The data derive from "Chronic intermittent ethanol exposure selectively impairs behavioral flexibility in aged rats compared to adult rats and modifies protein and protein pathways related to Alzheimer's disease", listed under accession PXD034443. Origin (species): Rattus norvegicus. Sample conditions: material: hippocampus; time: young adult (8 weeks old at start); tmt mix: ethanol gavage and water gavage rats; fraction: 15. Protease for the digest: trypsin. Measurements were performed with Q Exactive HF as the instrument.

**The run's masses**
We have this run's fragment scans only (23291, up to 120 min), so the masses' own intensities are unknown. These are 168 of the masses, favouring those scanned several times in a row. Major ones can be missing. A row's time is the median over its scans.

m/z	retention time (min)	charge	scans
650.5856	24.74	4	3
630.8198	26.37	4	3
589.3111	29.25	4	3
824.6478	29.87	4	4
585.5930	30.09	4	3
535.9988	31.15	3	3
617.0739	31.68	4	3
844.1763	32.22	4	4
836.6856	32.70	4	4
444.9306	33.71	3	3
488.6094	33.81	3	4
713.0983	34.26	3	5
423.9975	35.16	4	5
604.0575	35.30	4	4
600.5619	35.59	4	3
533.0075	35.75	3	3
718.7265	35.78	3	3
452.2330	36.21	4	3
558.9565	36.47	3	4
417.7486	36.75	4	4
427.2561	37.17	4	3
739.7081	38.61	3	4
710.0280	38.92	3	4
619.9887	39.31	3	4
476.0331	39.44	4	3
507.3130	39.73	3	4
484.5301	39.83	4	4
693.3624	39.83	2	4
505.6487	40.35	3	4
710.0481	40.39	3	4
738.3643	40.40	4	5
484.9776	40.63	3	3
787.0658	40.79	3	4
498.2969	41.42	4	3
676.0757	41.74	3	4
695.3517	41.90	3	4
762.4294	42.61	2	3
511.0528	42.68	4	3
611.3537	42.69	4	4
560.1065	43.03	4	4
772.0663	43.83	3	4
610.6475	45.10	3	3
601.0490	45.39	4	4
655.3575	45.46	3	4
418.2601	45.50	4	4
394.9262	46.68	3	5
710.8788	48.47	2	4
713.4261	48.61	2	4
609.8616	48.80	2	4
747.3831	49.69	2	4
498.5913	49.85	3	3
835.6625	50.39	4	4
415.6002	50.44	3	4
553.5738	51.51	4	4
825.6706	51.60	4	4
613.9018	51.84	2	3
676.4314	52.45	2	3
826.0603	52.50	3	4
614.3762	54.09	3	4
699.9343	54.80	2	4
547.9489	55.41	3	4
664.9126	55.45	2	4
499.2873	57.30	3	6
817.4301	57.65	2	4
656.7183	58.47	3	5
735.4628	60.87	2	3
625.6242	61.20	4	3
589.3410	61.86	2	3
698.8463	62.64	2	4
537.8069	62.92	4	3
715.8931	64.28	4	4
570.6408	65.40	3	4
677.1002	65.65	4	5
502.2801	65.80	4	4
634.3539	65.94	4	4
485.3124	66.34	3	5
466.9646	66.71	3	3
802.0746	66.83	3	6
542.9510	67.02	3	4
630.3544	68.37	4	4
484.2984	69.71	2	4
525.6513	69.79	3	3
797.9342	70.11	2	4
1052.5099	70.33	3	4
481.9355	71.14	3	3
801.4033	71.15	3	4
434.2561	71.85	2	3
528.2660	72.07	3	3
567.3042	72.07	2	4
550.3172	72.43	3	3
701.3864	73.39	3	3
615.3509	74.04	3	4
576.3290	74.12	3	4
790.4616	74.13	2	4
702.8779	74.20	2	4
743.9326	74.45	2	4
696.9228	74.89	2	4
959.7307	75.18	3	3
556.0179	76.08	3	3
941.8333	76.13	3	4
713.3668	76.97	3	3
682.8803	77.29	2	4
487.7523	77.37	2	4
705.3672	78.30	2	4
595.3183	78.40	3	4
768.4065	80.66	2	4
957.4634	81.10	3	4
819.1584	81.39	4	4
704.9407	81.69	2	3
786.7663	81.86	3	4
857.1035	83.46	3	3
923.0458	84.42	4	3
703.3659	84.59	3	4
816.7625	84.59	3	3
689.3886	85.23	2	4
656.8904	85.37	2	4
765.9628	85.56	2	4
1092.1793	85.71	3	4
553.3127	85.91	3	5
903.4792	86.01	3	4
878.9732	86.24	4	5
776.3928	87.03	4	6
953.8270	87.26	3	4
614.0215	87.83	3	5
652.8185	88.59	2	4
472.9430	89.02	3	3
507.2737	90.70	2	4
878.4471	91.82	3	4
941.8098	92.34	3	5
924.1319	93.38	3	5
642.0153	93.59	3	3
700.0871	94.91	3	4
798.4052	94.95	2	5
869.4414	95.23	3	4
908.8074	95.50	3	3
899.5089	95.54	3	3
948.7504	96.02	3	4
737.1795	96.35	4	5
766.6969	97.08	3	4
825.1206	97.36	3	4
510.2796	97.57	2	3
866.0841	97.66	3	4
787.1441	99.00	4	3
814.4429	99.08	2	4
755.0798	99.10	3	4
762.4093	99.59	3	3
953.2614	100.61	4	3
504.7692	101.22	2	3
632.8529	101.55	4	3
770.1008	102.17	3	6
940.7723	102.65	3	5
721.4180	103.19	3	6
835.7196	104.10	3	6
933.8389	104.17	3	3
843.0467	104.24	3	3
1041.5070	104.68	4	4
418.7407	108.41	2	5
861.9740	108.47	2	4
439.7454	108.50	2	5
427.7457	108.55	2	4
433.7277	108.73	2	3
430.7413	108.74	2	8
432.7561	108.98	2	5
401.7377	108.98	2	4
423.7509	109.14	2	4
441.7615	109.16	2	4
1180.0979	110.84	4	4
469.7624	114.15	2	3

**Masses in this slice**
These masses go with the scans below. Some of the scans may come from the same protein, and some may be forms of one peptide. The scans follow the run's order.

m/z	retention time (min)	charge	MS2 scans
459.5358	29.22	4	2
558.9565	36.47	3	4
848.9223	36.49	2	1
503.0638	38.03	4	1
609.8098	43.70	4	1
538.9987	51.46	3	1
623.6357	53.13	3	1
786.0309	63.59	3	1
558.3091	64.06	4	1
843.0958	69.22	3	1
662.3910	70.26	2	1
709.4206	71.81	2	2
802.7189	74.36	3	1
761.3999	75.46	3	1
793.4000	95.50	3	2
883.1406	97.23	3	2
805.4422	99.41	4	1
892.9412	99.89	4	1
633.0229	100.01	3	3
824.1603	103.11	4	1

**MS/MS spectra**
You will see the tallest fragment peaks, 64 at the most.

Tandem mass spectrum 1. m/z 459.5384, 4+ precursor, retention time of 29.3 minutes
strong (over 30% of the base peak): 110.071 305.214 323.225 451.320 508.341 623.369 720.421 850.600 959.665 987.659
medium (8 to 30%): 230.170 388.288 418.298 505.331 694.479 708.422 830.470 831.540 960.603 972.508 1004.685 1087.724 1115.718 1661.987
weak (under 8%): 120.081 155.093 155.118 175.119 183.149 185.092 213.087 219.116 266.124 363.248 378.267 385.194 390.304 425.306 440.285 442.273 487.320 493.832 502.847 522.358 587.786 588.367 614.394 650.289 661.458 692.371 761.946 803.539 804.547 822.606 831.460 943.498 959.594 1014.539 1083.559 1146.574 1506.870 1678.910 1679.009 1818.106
Call: (+304.21)-LK(+304.21)HQPDGK(+304.21) (confident, 99%)
Protein: C-1-tetrahydrofolate synthase, cytoplasmic (Mthfd1, P27653)
Identified fragments:
  110.07 imm H
  185.09 internal-PD-CO
  213.09 internal-PD
  266.12 internal-HQ
  305.21 tag ion
  390.30 a1
  418.30 b1
  451.32 y1
  508.34 y2
  623.37 y3
  720.42 y4
  822.61 a2
  830.47 y5-H2O
  831.46 y5-NH3
  850.60 b2
  959.67 a3
  987.66 b3
  1087.72 a4
  1115.72 b4

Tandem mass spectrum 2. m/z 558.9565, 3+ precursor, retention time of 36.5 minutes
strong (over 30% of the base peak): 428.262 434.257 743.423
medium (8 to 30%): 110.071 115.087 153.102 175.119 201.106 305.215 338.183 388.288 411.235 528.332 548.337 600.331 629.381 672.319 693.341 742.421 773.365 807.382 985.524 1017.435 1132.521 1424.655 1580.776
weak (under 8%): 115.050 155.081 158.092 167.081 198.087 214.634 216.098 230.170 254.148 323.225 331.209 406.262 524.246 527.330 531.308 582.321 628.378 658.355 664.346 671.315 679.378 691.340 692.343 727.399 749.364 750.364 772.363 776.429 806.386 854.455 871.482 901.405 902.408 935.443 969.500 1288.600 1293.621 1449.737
Call: (+304.21)-EPC(+57.02)GGQNTVPGVR (confident, 99%)
Protein: Hyaluronan and proteoglycan link protein 1 (Hapln1, P03994)
Identified fragments:
  158.09 y1-NH3
  175.12 y1
  214.63 y4 2+
  254.15 internal-VPG
  305.22 tag ion
  331.21 y3
  406.26 a1
  411.24 y4-NH3
  428.26 y4
  434.26 b1
  527.33 y5
  531.31 b2
  628.38 y6
  691.34 b3
  742.42 y7

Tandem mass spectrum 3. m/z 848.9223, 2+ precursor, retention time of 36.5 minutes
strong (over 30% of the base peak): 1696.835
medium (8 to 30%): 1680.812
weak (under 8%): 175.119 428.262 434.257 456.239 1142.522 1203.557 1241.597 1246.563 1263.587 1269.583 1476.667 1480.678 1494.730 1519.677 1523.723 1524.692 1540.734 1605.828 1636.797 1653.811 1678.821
Call: (+304.21)-EPC(+57.02)GGQNTVPGVR and a sodium ion in place of a proton (+21.982 Da), position not fixed by the fragments (tentative, 40%); else something else (tentative, 60%)
Protein: Hyaluronan and proteoglycan link protein 1 (Hapln1, P03994), if the peptide is right
Identified fragments:
  175.12 y1
  428.26 y4
  456.24 b1
  1241.60 y12
  1269.58 b9
  1696.84 parent

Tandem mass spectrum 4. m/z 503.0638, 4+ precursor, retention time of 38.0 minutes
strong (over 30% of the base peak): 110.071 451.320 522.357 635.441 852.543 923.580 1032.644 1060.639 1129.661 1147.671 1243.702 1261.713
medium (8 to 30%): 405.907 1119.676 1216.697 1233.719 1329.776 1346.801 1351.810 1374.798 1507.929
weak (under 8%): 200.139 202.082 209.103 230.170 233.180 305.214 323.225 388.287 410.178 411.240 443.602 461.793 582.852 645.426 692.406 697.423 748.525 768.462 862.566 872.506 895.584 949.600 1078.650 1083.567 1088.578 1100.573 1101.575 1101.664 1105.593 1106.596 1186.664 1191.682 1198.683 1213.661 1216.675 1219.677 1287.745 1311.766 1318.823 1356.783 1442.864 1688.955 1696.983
Call: (+304.21)-K(+304.21)DAHSNLLAK(+304.21) (confident, 99%)
Protein: Glioblastoma amplified sequence (Nipsnap2, Q5RK08)
Identified fragments:
  110.07 imm H
  202.08 internal-SN
  209.10 internal-AH
  305.21 tag ion
  410.18 internal-AHSN
  451.32 y1
  522.36 y2
  635.44 y3
  748.53 y4
  852.54 b2
  862.57 y5
  895.58 a3
  923.58 b3
  949.60 y6
  1032.64 a4
  1060.64 b4
  1119.68 a5
  1129.66 b5-H2O
  1147.67 b5
  1233.72 a6
  1243.70 b6-H2O
  1261.71 b6
  1346.80 a7
  1356.78 b7-H2O
  1374.80 b7

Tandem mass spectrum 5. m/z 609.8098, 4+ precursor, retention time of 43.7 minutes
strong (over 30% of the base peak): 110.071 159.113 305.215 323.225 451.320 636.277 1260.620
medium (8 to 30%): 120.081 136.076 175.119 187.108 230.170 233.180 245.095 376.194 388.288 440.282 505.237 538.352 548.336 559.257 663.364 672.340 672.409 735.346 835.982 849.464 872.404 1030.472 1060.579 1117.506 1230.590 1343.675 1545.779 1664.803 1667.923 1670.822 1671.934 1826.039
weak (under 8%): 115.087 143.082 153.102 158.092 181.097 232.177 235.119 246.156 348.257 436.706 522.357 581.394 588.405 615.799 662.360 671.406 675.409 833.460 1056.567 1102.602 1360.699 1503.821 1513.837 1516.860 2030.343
Call: SVDK(+304.21)DPM(+15.99)LLSGTHVMEGSGR (fairly confident, 90%); else SVDK(+304.21)DP(+15.99)MLLSGTHVMEGSGR (doubtful, 10%)
Protein: Plasma membrane calcium-transporting ATPase 2 (Atp2b2, P11506)
Identified fragments (first sequence):
  110.07 imm H
  158.09 y1-NH3
  159.11 a2
  175.12 y1
  187.11 b2
  305.22 tag ion
  376.19 y4
  436.71 y8 2+
  505.24 y5
  559.26 y11 2+
  615.80 y12 2+
  636.28 y6
  663.36 internal-DK(+304.21)D
  672.34 y13 2+
  735.35 y7
  849.46 b5
  872.40 y8
  1030.47 y10
  1117.51 y11
  1230.59 y12
  1343.68 y13

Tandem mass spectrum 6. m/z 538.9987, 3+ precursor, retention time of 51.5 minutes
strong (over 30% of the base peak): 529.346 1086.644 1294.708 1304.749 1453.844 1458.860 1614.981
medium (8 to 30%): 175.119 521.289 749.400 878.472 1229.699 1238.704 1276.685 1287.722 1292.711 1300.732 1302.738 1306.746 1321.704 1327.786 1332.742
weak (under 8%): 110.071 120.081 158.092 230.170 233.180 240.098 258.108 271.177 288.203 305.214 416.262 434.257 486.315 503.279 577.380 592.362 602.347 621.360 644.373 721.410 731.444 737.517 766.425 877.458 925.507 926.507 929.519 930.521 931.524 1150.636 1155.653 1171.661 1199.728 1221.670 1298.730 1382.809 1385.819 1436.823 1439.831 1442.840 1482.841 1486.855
Call: (+304.21)-K(+304.21)FSDIQIR (confident, 99%)
Protein: C-1-tetrahydrofolate synthase, cytoplasmic (Mthfd1, P27653)
Identified fragments:
  120.08 imm F
  158.09 y1-NH3
  175.12 y1
  271.18 y2-NH3
  288.20 y2
  305.21 tag ion
  416.26 y3
  486.32 b3 2+
  529.35 y4
  644.37 y5
  737.52 b1
  878.47 y7
  1086.64 b4
  1199.73 b5
  1327.79 b6
  1614.98 parent

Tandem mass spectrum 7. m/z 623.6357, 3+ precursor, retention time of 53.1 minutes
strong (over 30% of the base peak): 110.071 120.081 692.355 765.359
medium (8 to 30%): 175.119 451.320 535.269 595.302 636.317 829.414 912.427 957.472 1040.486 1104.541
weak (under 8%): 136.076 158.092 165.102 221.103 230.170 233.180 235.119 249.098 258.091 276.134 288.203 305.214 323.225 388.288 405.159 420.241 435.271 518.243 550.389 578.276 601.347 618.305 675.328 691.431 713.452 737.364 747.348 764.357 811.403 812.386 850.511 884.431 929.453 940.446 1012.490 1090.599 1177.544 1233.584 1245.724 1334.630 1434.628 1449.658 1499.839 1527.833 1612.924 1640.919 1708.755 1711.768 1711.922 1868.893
Call: (+304.21)-DDTEFQHPC(+57.02)FLR (confident, 99%)
Protein: Heat shock transcription factor 1 (Hsf1, A0A8I5Y5J6)
Identified fragments:
  110.07 imm H
  120.08 imm F
  158.09 y1-NH3
  175.12 y1
  235.12 internal-HP
  258.09 internal-PC(+57.02)
  276.13 internal-FQ
  288.20 y2
  305.21 tag ion
  405.16 internal-PC(+57.02)F
  420.24 b1
  435.27 y3
  518.24 internal-PC(+57.02)FL
  535.27 b2
  578.28 y4-NH3
  595.30 y4
  618.31 b3-H2O
  636.32 b3
  675.33 y5-NH3
  692.36 y5
  737.36 a4
  747.35 b4-H2O
  765.36 b4
  812.39 y6-NH3
  829.41 y6
  884.43 a5
  912.43 b5
  940.45 y7-NH3
  957.47 y7
  1012.49 a6
  1040.49 b6
  1104.54 y8
  1177.54 b7
  1233.58 y9
  1334.63 y10
  1434.63 b9
  1449.66 y11
  1868.89 parent

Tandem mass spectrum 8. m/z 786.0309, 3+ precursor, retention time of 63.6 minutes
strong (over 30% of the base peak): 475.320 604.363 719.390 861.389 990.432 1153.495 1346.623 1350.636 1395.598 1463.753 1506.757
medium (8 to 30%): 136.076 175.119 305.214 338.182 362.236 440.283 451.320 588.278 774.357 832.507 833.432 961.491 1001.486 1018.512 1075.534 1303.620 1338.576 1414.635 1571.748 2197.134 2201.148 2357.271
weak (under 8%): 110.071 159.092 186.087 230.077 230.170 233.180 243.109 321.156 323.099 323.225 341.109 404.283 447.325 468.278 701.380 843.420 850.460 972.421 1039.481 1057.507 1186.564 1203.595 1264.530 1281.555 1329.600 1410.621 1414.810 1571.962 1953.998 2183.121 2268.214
Call: (+304.21)-GLEDNQGGQYESWSYYR (confident, 99%)
Protein: DnaJ homolog subfamily C member 10 (Dnajc10, Q498R3)
Identified fragments:
  136.08 imm Y
  159.09 imm W
  175.12 y1
  186.09 internal-QG
  230.08 internal-DN
  243.11 internal-NQ
  305.21 tag ion
  321.16 y2-NH3
  338.18 y2
  362.24 b1
  447.33 a2
  475.32 b2
  588.28 y4
  604.36 b3
  701.38 b4-H2O
  719.39 b4
  774.36 y5
  833.43 b5
  861.39 y6
  961.49 b6
  972.42 y7-H2O
  990.43 y7
  1001.49 b7-NH3
  1018.51 b7
  1075.53 b8
  1153.50 y8
  1186.56 b9-NH3
  1203.60 b9
  1264.53 y9-NH3
  1281.56 y9
  1338.58 y10
  1395.60 y11

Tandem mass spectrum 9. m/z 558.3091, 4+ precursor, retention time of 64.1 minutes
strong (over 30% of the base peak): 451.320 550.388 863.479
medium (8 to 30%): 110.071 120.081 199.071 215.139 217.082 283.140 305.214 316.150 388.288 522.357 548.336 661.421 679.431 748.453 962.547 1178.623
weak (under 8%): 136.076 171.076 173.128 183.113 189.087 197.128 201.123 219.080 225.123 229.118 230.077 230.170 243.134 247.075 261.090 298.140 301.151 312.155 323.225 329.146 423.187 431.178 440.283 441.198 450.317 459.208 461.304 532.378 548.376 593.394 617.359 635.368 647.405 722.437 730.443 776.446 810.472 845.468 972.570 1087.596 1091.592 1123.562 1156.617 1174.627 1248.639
Call: ELSEVK(+304.21)DSLDMEVK(+304.21) (fairly confident, 90%)
Protein: Endophilin-A1 (Sh3gl2, O35179)
Identified fragments:
  215.14 a2
  225.12 b2-H2O
  243.13 b2
  298.14 internal-SEV-H2O
  305.21 tag ion
  312.16 b3-H2O
  316.15 internal-SEV
  431.18 internal-DSLD
  441.20 b4-H2O
  451.32 y1
  459.21 b4
  532.38 y2-H2O
  550.39 y2
  617.36 internal-K(+304.21)DS-H2O
  635.37 internal-K(+304.21)DS
  647.41 internal-VK(+304.21)D
  661.42 y3-H2O
  679.43 y3
  748.45 internal-SEVK(+304.21)
  776.45 internal-EVK(+304.21)D
  810.47 y4
  972.57 b6-H2O
  1087.60 b7-H2O
  1174.63 b8-H2O

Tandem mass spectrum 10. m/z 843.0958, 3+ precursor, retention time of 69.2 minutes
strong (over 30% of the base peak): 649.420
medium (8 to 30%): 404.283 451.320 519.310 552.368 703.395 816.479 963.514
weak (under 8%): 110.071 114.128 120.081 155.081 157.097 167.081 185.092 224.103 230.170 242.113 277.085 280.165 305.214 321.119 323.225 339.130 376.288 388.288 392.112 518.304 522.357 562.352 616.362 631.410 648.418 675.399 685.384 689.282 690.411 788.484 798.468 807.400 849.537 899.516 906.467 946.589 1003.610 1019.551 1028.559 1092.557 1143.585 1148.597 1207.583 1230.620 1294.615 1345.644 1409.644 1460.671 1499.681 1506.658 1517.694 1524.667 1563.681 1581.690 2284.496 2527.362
Call: (+304.21)-VDPSLM(+15.99)EDSDDGPSLPTK(+304.21) (confident, 99%)
Protein: Protein RER1 (Rer1, Q498C8)
Identified fragments:
  155.08 internal-GP
  157.10 internal-PS-CO
  167.08 internal-PS-H2O
  185.09 internal-PS
  224.10 internal-GPS-H2O
  242.11 internal-GPS
  277.09 internal-M(+15.99)E
  305.21 tag ion
  376.29 a1
  392.11 internal-M(+15.99)ED
  404.28 b1
  451.32 y1
  519.31 b2
  552.37 y2
  616.36 b3
  631.41 y3-H2O
  649.42 y3
  675.40 a4
  685.38 b4-H2O
  689.28 internal-PSLM(+15.99)ED
  703.40 b4
  788.48 a5
  798.47 b5-H2O
  816.48 b5
  849.54 y5
  899.52 b6-CH4SO
  946.59 y6
  963.51 b6
  1003.61 y7
  1028.56 b7-CH4SO
  1092.56 b7
  1143.59 b8-CH4SO
  1207.58 b8
  1230.62 b9-CH4SO
  1294.62 b9
  1345.64 b10-CH4SO
  1409.64 b10
  1460.67 b11-CH4SO
  1506.66 b11-H2O
  1517.69 b12-CH4SO
  1524.67 b11
  1563.68 b12-H2O
  1581.69 b12

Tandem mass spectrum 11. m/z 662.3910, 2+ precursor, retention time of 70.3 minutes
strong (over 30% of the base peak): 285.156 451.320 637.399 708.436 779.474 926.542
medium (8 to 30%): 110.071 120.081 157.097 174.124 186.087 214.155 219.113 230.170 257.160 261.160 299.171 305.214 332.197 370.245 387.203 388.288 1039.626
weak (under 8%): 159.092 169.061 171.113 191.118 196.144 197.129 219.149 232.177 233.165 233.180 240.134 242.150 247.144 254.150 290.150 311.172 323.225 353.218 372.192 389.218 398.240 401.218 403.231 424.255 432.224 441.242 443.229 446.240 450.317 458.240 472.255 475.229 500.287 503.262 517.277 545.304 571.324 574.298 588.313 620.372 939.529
Call: VGQIFAAWK(+304.21) (tentative, 50%); else VGQLFAAWK(+304.21) (tentative, 50%)
Protein: Hyaluronan and proteoglycan link protein 1 (Hapln1, P03994)
Identified fragments (first sequence):
  120.08 imm F
  157.10 b2
  159.09 imm W
  186.09 internal-GQ
  191.12 internal-FA-CO
  214.16 internal-QI-CO
  219.11 internal-FA
  233.17 internal-IF-CO
  242.15 internal-QI
  257.16 a3
  261.16 internal-IF
  285.16 b3
  290.15 internal-FAA
  299.17 internal-GQI
  305.21 tag ion
  332.20 internal-IFA
  370.25 a4
  389.22 internal-QIF
  398.24 b4
  403.23 internal-IFAA
  446.24 internal-GQIF
  451.32 y1
  545.30 b5
  620.37 y2-NH3
  637.40 y2
  708.44 y3
  779.47 y4
  926.54 y5
  1039.63 y6

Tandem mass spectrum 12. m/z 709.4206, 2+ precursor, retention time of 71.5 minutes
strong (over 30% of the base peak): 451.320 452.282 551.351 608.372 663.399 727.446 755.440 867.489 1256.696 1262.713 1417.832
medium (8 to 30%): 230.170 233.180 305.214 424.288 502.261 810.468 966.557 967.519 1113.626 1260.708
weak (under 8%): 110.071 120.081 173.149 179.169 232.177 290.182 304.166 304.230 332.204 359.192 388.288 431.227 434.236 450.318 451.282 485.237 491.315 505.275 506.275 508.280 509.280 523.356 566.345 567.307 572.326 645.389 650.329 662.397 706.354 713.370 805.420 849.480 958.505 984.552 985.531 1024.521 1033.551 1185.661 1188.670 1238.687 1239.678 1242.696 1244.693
Call: (+304.21)-FVGFPDK(+304.21) (confident, 99%)
Protein: Hyaluronan and proteoglycan link protein 1 (Hapln1, P03994)
Identified fragments:
  120.08 imm F
  304.17 internal-VGF
  305.21 tag ion
  424.29 a1
  451.32 y1
  452.28 b1
  523.36 a2
  551.35 b2
  566.35 y2
  608.37 b3
  645.39 y3-H2O
  663.40 y3
  727.45 a4
  755.44 b4
  810.47 y4
  849.48 y5-H2O
  867.49 y5
  966.56 y6
  967.52 b6
  1417.83 parent

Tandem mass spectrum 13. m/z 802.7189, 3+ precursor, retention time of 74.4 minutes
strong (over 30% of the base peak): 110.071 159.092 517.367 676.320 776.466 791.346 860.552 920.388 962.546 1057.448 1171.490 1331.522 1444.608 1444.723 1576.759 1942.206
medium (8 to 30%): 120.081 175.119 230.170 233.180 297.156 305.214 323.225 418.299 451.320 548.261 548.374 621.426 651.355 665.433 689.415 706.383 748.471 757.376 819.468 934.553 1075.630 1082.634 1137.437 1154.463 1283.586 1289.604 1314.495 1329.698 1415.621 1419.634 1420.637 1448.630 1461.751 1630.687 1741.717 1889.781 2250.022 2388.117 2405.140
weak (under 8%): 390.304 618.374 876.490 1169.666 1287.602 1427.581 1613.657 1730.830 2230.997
Call: (+304.21)-LVMQWLC(+57.02)NHEDQNMQR (confident, 99%)
Protein: Zyg-11 family member B, cell cycle regulator (Zyg11b, F1M8P2)
Identified fragments:
  110.07 imm H
  159.09 imm W
  175.12 y1
  305.21 tag ion
  390.30 a1
  418.30 b1
  517.37 b2
  548.26 y4
  676.32 y5
  748.47 a4
  776.47 b4
  791.35 y6
  920.39 y7
  934.55 a5
  962.55 b5
  1057.45 y8
  1075.63 b6
  1154.46 y9-NH3
  1171.49 y9
  1314.50 y10-NH3
  1331.52 y10
  1427.58 y11-NH3
  1444.61 y11
  1613.66 y12-NH3
  1630.69 y12
  1730.83 b11
  1741.72 y13-NH3
  1889.78 y14

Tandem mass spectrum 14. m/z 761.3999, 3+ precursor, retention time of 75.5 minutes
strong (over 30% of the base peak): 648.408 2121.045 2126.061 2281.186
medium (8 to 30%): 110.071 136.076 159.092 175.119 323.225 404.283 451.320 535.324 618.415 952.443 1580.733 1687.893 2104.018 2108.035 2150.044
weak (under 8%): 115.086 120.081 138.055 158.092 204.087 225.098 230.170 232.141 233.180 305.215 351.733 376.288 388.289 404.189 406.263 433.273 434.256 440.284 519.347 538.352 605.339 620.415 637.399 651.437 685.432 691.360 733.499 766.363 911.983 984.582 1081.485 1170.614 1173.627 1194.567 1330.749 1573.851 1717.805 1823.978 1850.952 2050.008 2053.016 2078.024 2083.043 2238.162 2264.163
Call: (+304.21)-QLRPGTMIEWGNYWAR (confident, 99%)
Protein: Glioblastoma amplified sequence (Nipsnap2, Q5RK08)
Identified fragments:
  136.08 imm Y
  158.09 y1-NH3
  159.09 imm W
  175.12 y1
  305.22 tag ion
  351.73 b3 2+
  433.27 b1
  685.43 b3-NH3
  766.36 y6
  952.44 y7
  1081.49 y8
  1194.57 y9
  1330.75 b9
  1573.85 b11
  1580.73 y13
  1687.89 b12
  1850.95 b13

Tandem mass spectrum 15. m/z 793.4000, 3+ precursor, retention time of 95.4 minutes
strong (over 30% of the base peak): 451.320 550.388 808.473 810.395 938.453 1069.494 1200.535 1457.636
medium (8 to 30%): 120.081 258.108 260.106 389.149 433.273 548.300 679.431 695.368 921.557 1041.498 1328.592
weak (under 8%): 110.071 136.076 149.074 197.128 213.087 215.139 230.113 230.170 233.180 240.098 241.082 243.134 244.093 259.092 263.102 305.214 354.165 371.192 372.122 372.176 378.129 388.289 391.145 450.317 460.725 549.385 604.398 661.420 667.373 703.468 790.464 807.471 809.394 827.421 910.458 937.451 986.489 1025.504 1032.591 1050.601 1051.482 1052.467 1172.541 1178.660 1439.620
Call: (+304.21)-QDFDQMMQEIEEVK(+304.21) (confident, 99%)
Protein: Proton-coupled zinc antiporter SLC30A9, mitochondrial (Slc30a9, A0A8I5ZUD8)
Identified fragments:
  120.08 imm F
  215.14 internal-EI-CO
  230.11 internal-QE-CO
  240.10 internal-QE-H2O
  241.08 internal-EE-H2O
  243.13 internal-EI
  244.09 internal-DQ
  258.11 internal-QE
  259.09 internal-EE
  260.11 internal-QM
  263.10 internal-DF
  305.21 tag ion
  354.17 internal-EIE-H2O
  371.19 internal-QEI
  372.18 internal-EIE
  378.13 internal-DFD
  389.15 internal-MQE
  391.15 internal-QMM
  433.27 b1
  451.32 y1
  548.30 b2
  550.39 y2
  661.42 y3-H2O
  667.37 a3
  679.43 y3
  695.37 b3
  790.46 y4-H2O
  808.47 y4
  810.40 b4
  910.46 a5
  921.56 y5
  938.45 b5
  1032.59 y6-H2O
  1041.50 a6
  1050.60 y6
  1051.48 b6-H2O
  1052.47 b6-NH3
  1069.49 b6
  1172.54 a7
  1178.66 y7
  1200.54 b7
  1328.59 b8
  1439.62 b9-H2O
  1457.64 b9

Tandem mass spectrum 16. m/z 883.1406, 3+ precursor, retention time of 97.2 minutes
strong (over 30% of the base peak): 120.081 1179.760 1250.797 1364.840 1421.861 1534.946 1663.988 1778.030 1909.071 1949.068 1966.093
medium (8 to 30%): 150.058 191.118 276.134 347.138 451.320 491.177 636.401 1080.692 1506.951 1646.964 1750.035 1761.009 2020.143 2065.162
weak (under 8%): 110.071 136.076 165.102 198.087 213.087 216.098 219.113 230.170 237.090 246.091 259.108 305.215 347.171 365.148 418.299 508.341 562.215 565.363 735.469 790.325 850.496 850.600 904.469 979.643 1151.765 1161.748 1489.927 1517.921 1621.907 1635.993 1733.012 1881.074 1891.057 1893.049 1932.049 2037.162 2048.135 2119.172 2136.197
Call: (+304.21)-IK(+304.21)ETVANGLENMGVAFQSM (confident, 99%)
Protein: Prostaglandin reductase 2 (Ptgr2, Q5BK81)
Identified fragments:
  120.08 imm F
  150.06 y1
  191.12 internal-AF-CO
  198.09 internal-QS-H2O
  216.10 internal-QS
  219.11 internal-AF
  237.09 y2
  246.09 internal-NM
  276.13 internal-FQ
  305.22 tag ion
  347.14 y3-H2O
  347.17 internal-AFQ
  365.15 y3
  418.30 b1
  850.60 b2
  979.64 b3
  1080.69 b4
  1151.77 a5
  1161.75 b5-H2O
  1179.76 b5
  1250.80 b6
  1364.84 b7
  1421.86 b8
  1506.95 a9
  1517.92 b9-NH3
  1534.95 b9
  1635.99 a10
  1646.96 b10-NH3
  1663.99 b10
  1750.04 a11
  1761.01 b11-NH3
  1778.03 b11
  1881.07 a12
  1891.06 b12-H2O
  1909.07 b12
  1949.07 b13-NH3
  1966.09 b13
  2037.16 a14
  2048.14 b14-NH3
  2065.16 b14
  2119.17 b15-NH3
  2136.20 b15

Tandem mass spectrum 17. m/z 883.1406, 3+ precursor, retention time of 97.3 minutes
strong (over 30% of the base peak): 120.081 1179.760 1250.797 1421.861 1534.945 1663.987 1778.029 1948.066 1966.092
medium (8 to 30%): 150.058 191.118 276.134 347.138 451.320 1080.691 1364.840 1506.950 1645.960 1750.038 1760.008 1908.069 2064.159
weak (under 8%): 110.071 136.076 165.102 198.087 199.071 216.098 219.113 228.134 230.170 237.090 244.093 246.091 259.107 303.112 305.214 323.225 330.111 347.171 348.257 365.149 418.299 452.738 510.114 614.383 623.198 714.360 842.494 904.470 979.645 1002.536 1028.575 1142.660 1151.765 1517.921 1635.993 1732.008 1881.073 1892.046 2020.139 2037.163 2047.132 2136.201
The same precursor as scan 16 and at about the same time. Shared peaks include scan 16's b9, b10, b11, b13, b15, y1, y2 and y3.
Call: (+304.21)-IK(+304.21)ETVANGLENMGVAFQSM (confident, 99%)
Protein: Prostaglandin reductase 2 (Ptgr2, Q5BK81)
Identified fragments:
  120.08 imm F
  150.06 y1
  191.12 internal-AF-CO
  198.09 internal-QS-H2O
  216.10 internal-QS
  219.11 internal-AF
  228.13 internal-GVA
  237.09 y2
  244.09 internal-EN
  246.09 internal-NM
  276.13 internal-FQ
  303.11 internal-NMG
  305.21 tag ion
  347.14 y3-H2O
  347.17 internal-AFQ
  365.15 y3
  418.30 b1
  979.65 b3
  1080.69 b4
  1151.77 a5
  1179.76 b5
  1250.80 b6
  1364.84 b7
  1421.86 b8
  1506.95 a9
  1517.92 b9-NH3
  1534.95 b9
  1635.99 a10
  1663.99 b10
  1750.04 a11
  1760.01 b11-H2O
  1778.03 b11
  1892.05 b12-NH3
  1948.07 b13-H2O
  1966.09 b13
  2136.20 b15

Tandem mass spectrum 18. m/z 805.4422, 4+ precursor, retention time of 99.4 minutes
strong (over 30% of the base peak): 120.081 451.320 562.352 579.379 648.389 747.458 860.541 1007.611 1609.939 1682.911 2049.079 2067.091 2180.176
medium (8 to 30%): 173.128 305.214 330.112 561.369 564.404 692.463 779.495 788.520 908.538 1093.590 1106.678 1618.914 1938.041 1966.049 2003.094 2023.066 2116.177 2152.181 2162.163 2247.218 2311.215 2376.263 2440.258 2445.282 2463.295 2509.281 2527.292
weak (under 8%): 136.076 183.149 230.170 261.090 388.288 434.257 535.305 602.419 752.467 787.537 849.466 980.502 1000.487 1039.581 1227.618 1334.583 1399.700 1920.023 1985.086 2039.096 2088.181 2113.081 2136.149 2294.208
Call: (+304.21)-ETLVIFVADM(+15.99)SRPWTIMESLQK(+304.21) (confident, 98%)
Protein: Cytoplasmic dynein 1 light intermediate chain 2 (Dync1li2, Q62698)
Identified fragments:
  120.08 imm F
  261.09 internal-ME
  305.21 tag ion
  434.26 b1
  451.32 y1
  535.31 b2
  561.37 y2-H2O
  562.35 y2-NH3
  579.38 y2
  648.39 b3
  692.46 y3
  747.46 b4
  779.50 y4
  860.54 b5
  908.54 y5
  1007.61 b6
  1039.58 y6
  1106.68 b7
  1618.91 b12-CH4SO
  1682.91 b12
  1938.04 a14
  1966.05 b14
  2003.09 b15-CH4SO
  2039.10 a15
  2049.08 b15-H2O
  2067.09 b15
  2113.08 y15
  2116.18 b16-CH4SO
  2152.18 a16
  2162.16 b16-H2O
  2180.18 b16
  2247.22 b17-CH4SO
  2294.21 b17-NH3
  2311.22 b17
  2376.26 b18-CH4SO
  2440.26 b18
  2463.30 b19-CH4SO
  2509.28 b19-H2O
  2527.29 b19

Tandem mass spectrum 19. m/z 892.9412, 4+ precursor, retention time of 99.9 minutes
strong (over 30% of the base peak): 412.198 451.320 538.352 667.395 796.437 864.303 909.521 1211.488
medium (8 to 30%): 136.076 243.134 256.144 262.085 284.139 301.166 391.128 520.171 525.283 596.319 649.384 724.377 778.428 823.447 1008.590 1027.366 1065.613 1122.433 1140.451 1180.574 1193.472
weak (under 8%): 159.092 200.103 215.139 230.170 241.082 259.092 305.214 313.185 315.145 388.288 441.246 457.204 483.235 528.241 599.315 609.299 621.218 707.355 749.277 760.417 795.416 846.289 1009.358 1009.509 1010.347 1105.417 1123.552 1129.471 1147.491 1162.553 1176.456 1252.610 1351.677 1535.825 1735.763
Call: M(+15.99)NEETGADYLAPWQLAQVADGGGLGVIEESK(+304.21) (confident, 99%)
Protein: Prostaglandin reductase 2 (Ptgr2, Q5BK81)
Identified fragments:
  136.08 imm Y
  159.09 imm W
  200.10 internal-AQ
  215.14 internal-IE-CO
  241.08 internal-EE-H2O
  243.13 internal-IE
  256.14 internal-PW-CO
  259.09 internal-EE
  262.09 b2
  284.14 internal-PW
  305.21 tag ion
  313.19 internal-QLA
  315.15 internal-WQ
  391.13 b3
  412.20 internal-PWQ
  441.25 internal-QLAQ
  451.32 y1
  483.24 internal-APWQ
  520.17 b4
  525.28 internal-PWQL
  538.35 y2
  596.32 internal-PWQLA
  621.22 b5
  649.38 y3-H2O
  667.40 y3
  724.38 y12-NH3 2+
  749.28 b7
  778.43 y4-H2O
  795.42 y28 4+
  796.44 y4
  846.29 b8-H2O
  864.30 b8
  909.52 y5
  1008.59 y6
  1009.36 b9-H2O
  1010.35 b9-NH3
  1027.37 b9
  1065.61 y7
  1122.43 b10-H2O
  1140.45 b10
  1147.49 b11-CH4SO
  1193.47 b11-H2O
  1211.49 b11
  1535.83 y13
  1735.76 b15

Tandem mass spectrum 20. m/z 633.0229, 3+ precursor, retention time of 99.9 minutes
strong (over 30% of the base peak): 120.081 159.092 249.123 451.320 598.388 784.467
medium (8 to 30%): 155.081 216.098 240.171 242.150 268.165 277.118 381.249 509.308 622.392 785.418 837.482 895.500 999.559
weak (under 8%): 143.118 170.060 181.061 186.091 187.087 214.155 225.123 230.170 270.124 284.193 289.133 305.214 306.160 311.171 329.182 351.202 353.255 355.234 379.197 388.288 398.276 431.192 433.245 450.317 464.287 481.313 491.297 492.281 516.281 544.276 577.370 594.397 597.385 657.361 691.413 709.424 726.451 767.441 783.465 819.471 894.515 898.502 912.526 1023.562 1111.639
Call: FEPGILQLSQWFK(+304.21) (confident, 99%)
Protein: Prostaglandin reductase 2 (Ptgr2, Q5BK81)
Identified fragments:
  120.08 imm F
  155.08 internal-PG
  159.09 imm W
  214.16 internal-LQ-CO
  216.10 internal-SQ
  242.15 internal-LQ
  249.12 a2
  268.17 internal-PGI
  277.12 b2
  305.21 tag ion
  311.17 internal-QLS-H2O
  329.18 internal-QLS
  355.23 internal-ILQ
  381.25 internal-PGIL
  431.19 b4
  451.32 y1
  509.31 internal-PGILQ
  516.28 a5
  544.28 b5
  598.39 y2
  622.39 internal-PGILQL
  657.36 b6
  767.44 y3-NH3
  784.47 y3
  785.42 b7
  894.52 y4-H2O
  895.50 y4-NH3
  898.50 b8
  912.53 y4
  999.56 y5

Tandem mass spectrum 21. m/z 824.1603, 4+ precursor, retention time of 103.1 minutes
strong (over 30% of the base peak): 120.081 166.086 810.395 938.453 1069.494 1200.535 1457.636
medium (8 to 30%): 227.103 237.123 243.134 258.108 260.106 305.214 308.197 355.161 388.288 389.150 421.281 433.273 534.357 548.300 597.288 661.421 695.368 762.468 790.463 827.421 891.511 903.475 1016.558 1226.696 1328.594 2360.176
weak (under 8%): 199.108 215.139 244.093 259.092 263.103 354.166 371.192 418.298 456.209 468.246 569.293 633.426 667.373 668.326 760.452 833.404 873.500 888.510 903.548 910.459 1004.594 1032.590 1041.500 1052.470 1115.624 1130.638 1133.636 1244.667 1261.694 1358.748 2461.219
Against scan 15, the neutral mass is about 915.43 Da heavier. The peaks in common include scan 15's b2, b3, b4, b5, b6, b7, b8 and b9.
Call: (+304.21)-QDFDQMMQEIEEVK(+304.21)TPEQLEAF (confident, 99%)
Protein: Proton-coupled zinc antiporter SLC30A9, mitochondrial (Slc30a9, A0A8I5ZUD8)
Identified fragments:
  120.08 imm F
  166.09 y1
  199.11 internal-TP
  215.14 internal-EI-CO
  227.10 internal-PE
  237.12 y2
  243.13 internal-EI
  244.09 internal-DQ
  258.11 internal-QE
  259.09 internal-EE
  260.11 internal-QM
  263.10 internal-DF
  305.21 tag ion
  355.16 internal-PEQ
  371.19 internal-QEI
  389.15 internal-MQE
  433.27 b1
  456.21 internal-TPEQ
  468.25 internal-PEQL
  534.36 internal-K(+304.21)T
  548.30 b2
  597.29 internal-PEQLE
  633.43 internal-VK(+304.21)T
  661.42 internal-EVK(+304.21)
  667.37 a3
  668.33 internal-PEQLEA
  695.37 b3
  760.45 internal-K(+304.21)TPE
  762.47 internal-EVK(+304.21)T
  790.46 internal-EEVK(+304.21)
  810.40 b4
  833.40 y7
  910.46 a5
  938.45 b5
  1041.50 a6
  1052.47 b6-NH3
  1069.49 b6
  1200.54 b7
  1328.59 b8
  1457.64 b9
  2360.18 b14
  2461.22 b15

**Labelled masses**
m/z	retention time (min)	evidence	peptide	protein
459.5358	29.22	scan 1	(+304.21)-LK(+304.21)HQPDGK(+304.21)	Mthfd1
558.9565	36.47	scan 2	(+304.21)-EPC(+57.02)GGQNTVPGVR	Hapln1
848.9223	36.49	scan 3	(+304.21)-EPC(+57.02)GGQNTVPGVR and a sodium ion in place of a proton (+21.982 Da), position not fixed by the fragments (only a guess)	Hapln1, if the peptide is right
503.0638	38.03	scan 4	(+304.21)-K(+304.21)DAHSNLLAK(+304.21)	Nipsnap2
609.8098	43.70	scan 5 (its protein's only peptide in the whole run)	SVDK(+304.21)DPM(+15.99)LLSGTHVMEGSGR (site uncertain)	Atp2b2 (rests on one peptide)
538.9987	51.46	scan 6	(+304.21)-K(+304.21)FSDIQIR	Mthfd1
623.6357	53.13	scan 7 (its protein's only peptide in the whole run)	(+304.21)-DDTEFQHPC(+57.02)FLR	Hsf1 (rests on one peptide)
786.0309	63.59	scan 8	(+304.21)-GLEDNQGGQYESWSYYR	Dnajc10
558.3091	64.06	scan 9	ELSEVK(+304.21)DSLDMEVK(+304.21)	Sh3gl2
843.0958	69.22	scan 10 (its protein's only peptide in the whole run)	(+304.21)-VDPSLM(+15.99)EDSDDGPSLPTK(+304.21)	Rer1 (rests on one peptide)
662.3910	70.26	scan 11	VGQIFAAWK(+304.21) (I or L uncertain)	Hapln1
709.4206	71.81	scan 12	(+304.21)-FVGFPDK(+304.21)	Hapln1
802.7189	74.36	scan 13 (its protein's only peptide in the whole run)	(+304.21)-LVMQWLC(+57.02)NHEDQNMQR	Zyg11b (rests on one peptide)
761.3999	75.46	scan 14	(+304.21)-QLRPGTMIEWGNYWAR	Nipsnap2
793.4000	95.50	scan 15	(+304.21)-QDFDQMMQEIEEVK(+304.21)	Slc30a9
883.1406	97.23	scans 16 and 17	(+304.21)-IK(+304.21)ETVANGLENMGVAFQSM	Ptgr2
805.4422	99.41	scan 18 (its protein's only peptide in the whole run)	(+304.21)-ETLVIFVADM(+15.99)SRPWTIMESLQK(+304.21)	Dync1li2 (rests on one peptide)
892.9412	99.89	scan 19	M(+15.99)NEETGADYLAPWQLAQVADGGGLGVIEESK(+304.21)	Ptgr2
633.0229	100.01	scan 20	FEPGILQLSQWFK(+304.21)	Ptgr2
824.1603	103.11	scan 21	(+304.21)-QDFDQMMQEIEEVK(+304.21)TPEQLEAF	Slc30a9

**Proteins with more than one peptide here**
- Scans 1 and 6: 2 peptides of C-1-tetrahydrofolate synthase, cytoplasmic (Mthfd1, P27653). These scans cover residues 363-370 and 488-495 of its 935 residues.
- Scans 2, 11 and 12: 3 peptides of Hyaluronan and proteoglycan link protein 1 (Hapln1, P03994). These scans cover residues 224-236, 289-297 and 334-340 of its 354 residues. Scan 3 may belong here too.
- Scans 4 and 14: 2 peptides of Glioblastoma amplified sequence (Nipsnap2, Q5RK08). These scans cover residues 53-62 and 188-203 of its 281 residues.
- Scans 15 and 21: 2 peptides of Proton-coupled zinc antiporter SLC30A9, mitochondrial (Slc30a9, A0A8I5ZUD8). These scans cover residues 508-529 of its 567 residues.
- Scans 16, 17, 19 and 20: 3 peptides of Prostaglandin reductase 2 (Ptgr2, Q5BK81). These scans cover residues 56-86, 296-308 and 314-332 of its 351 residues.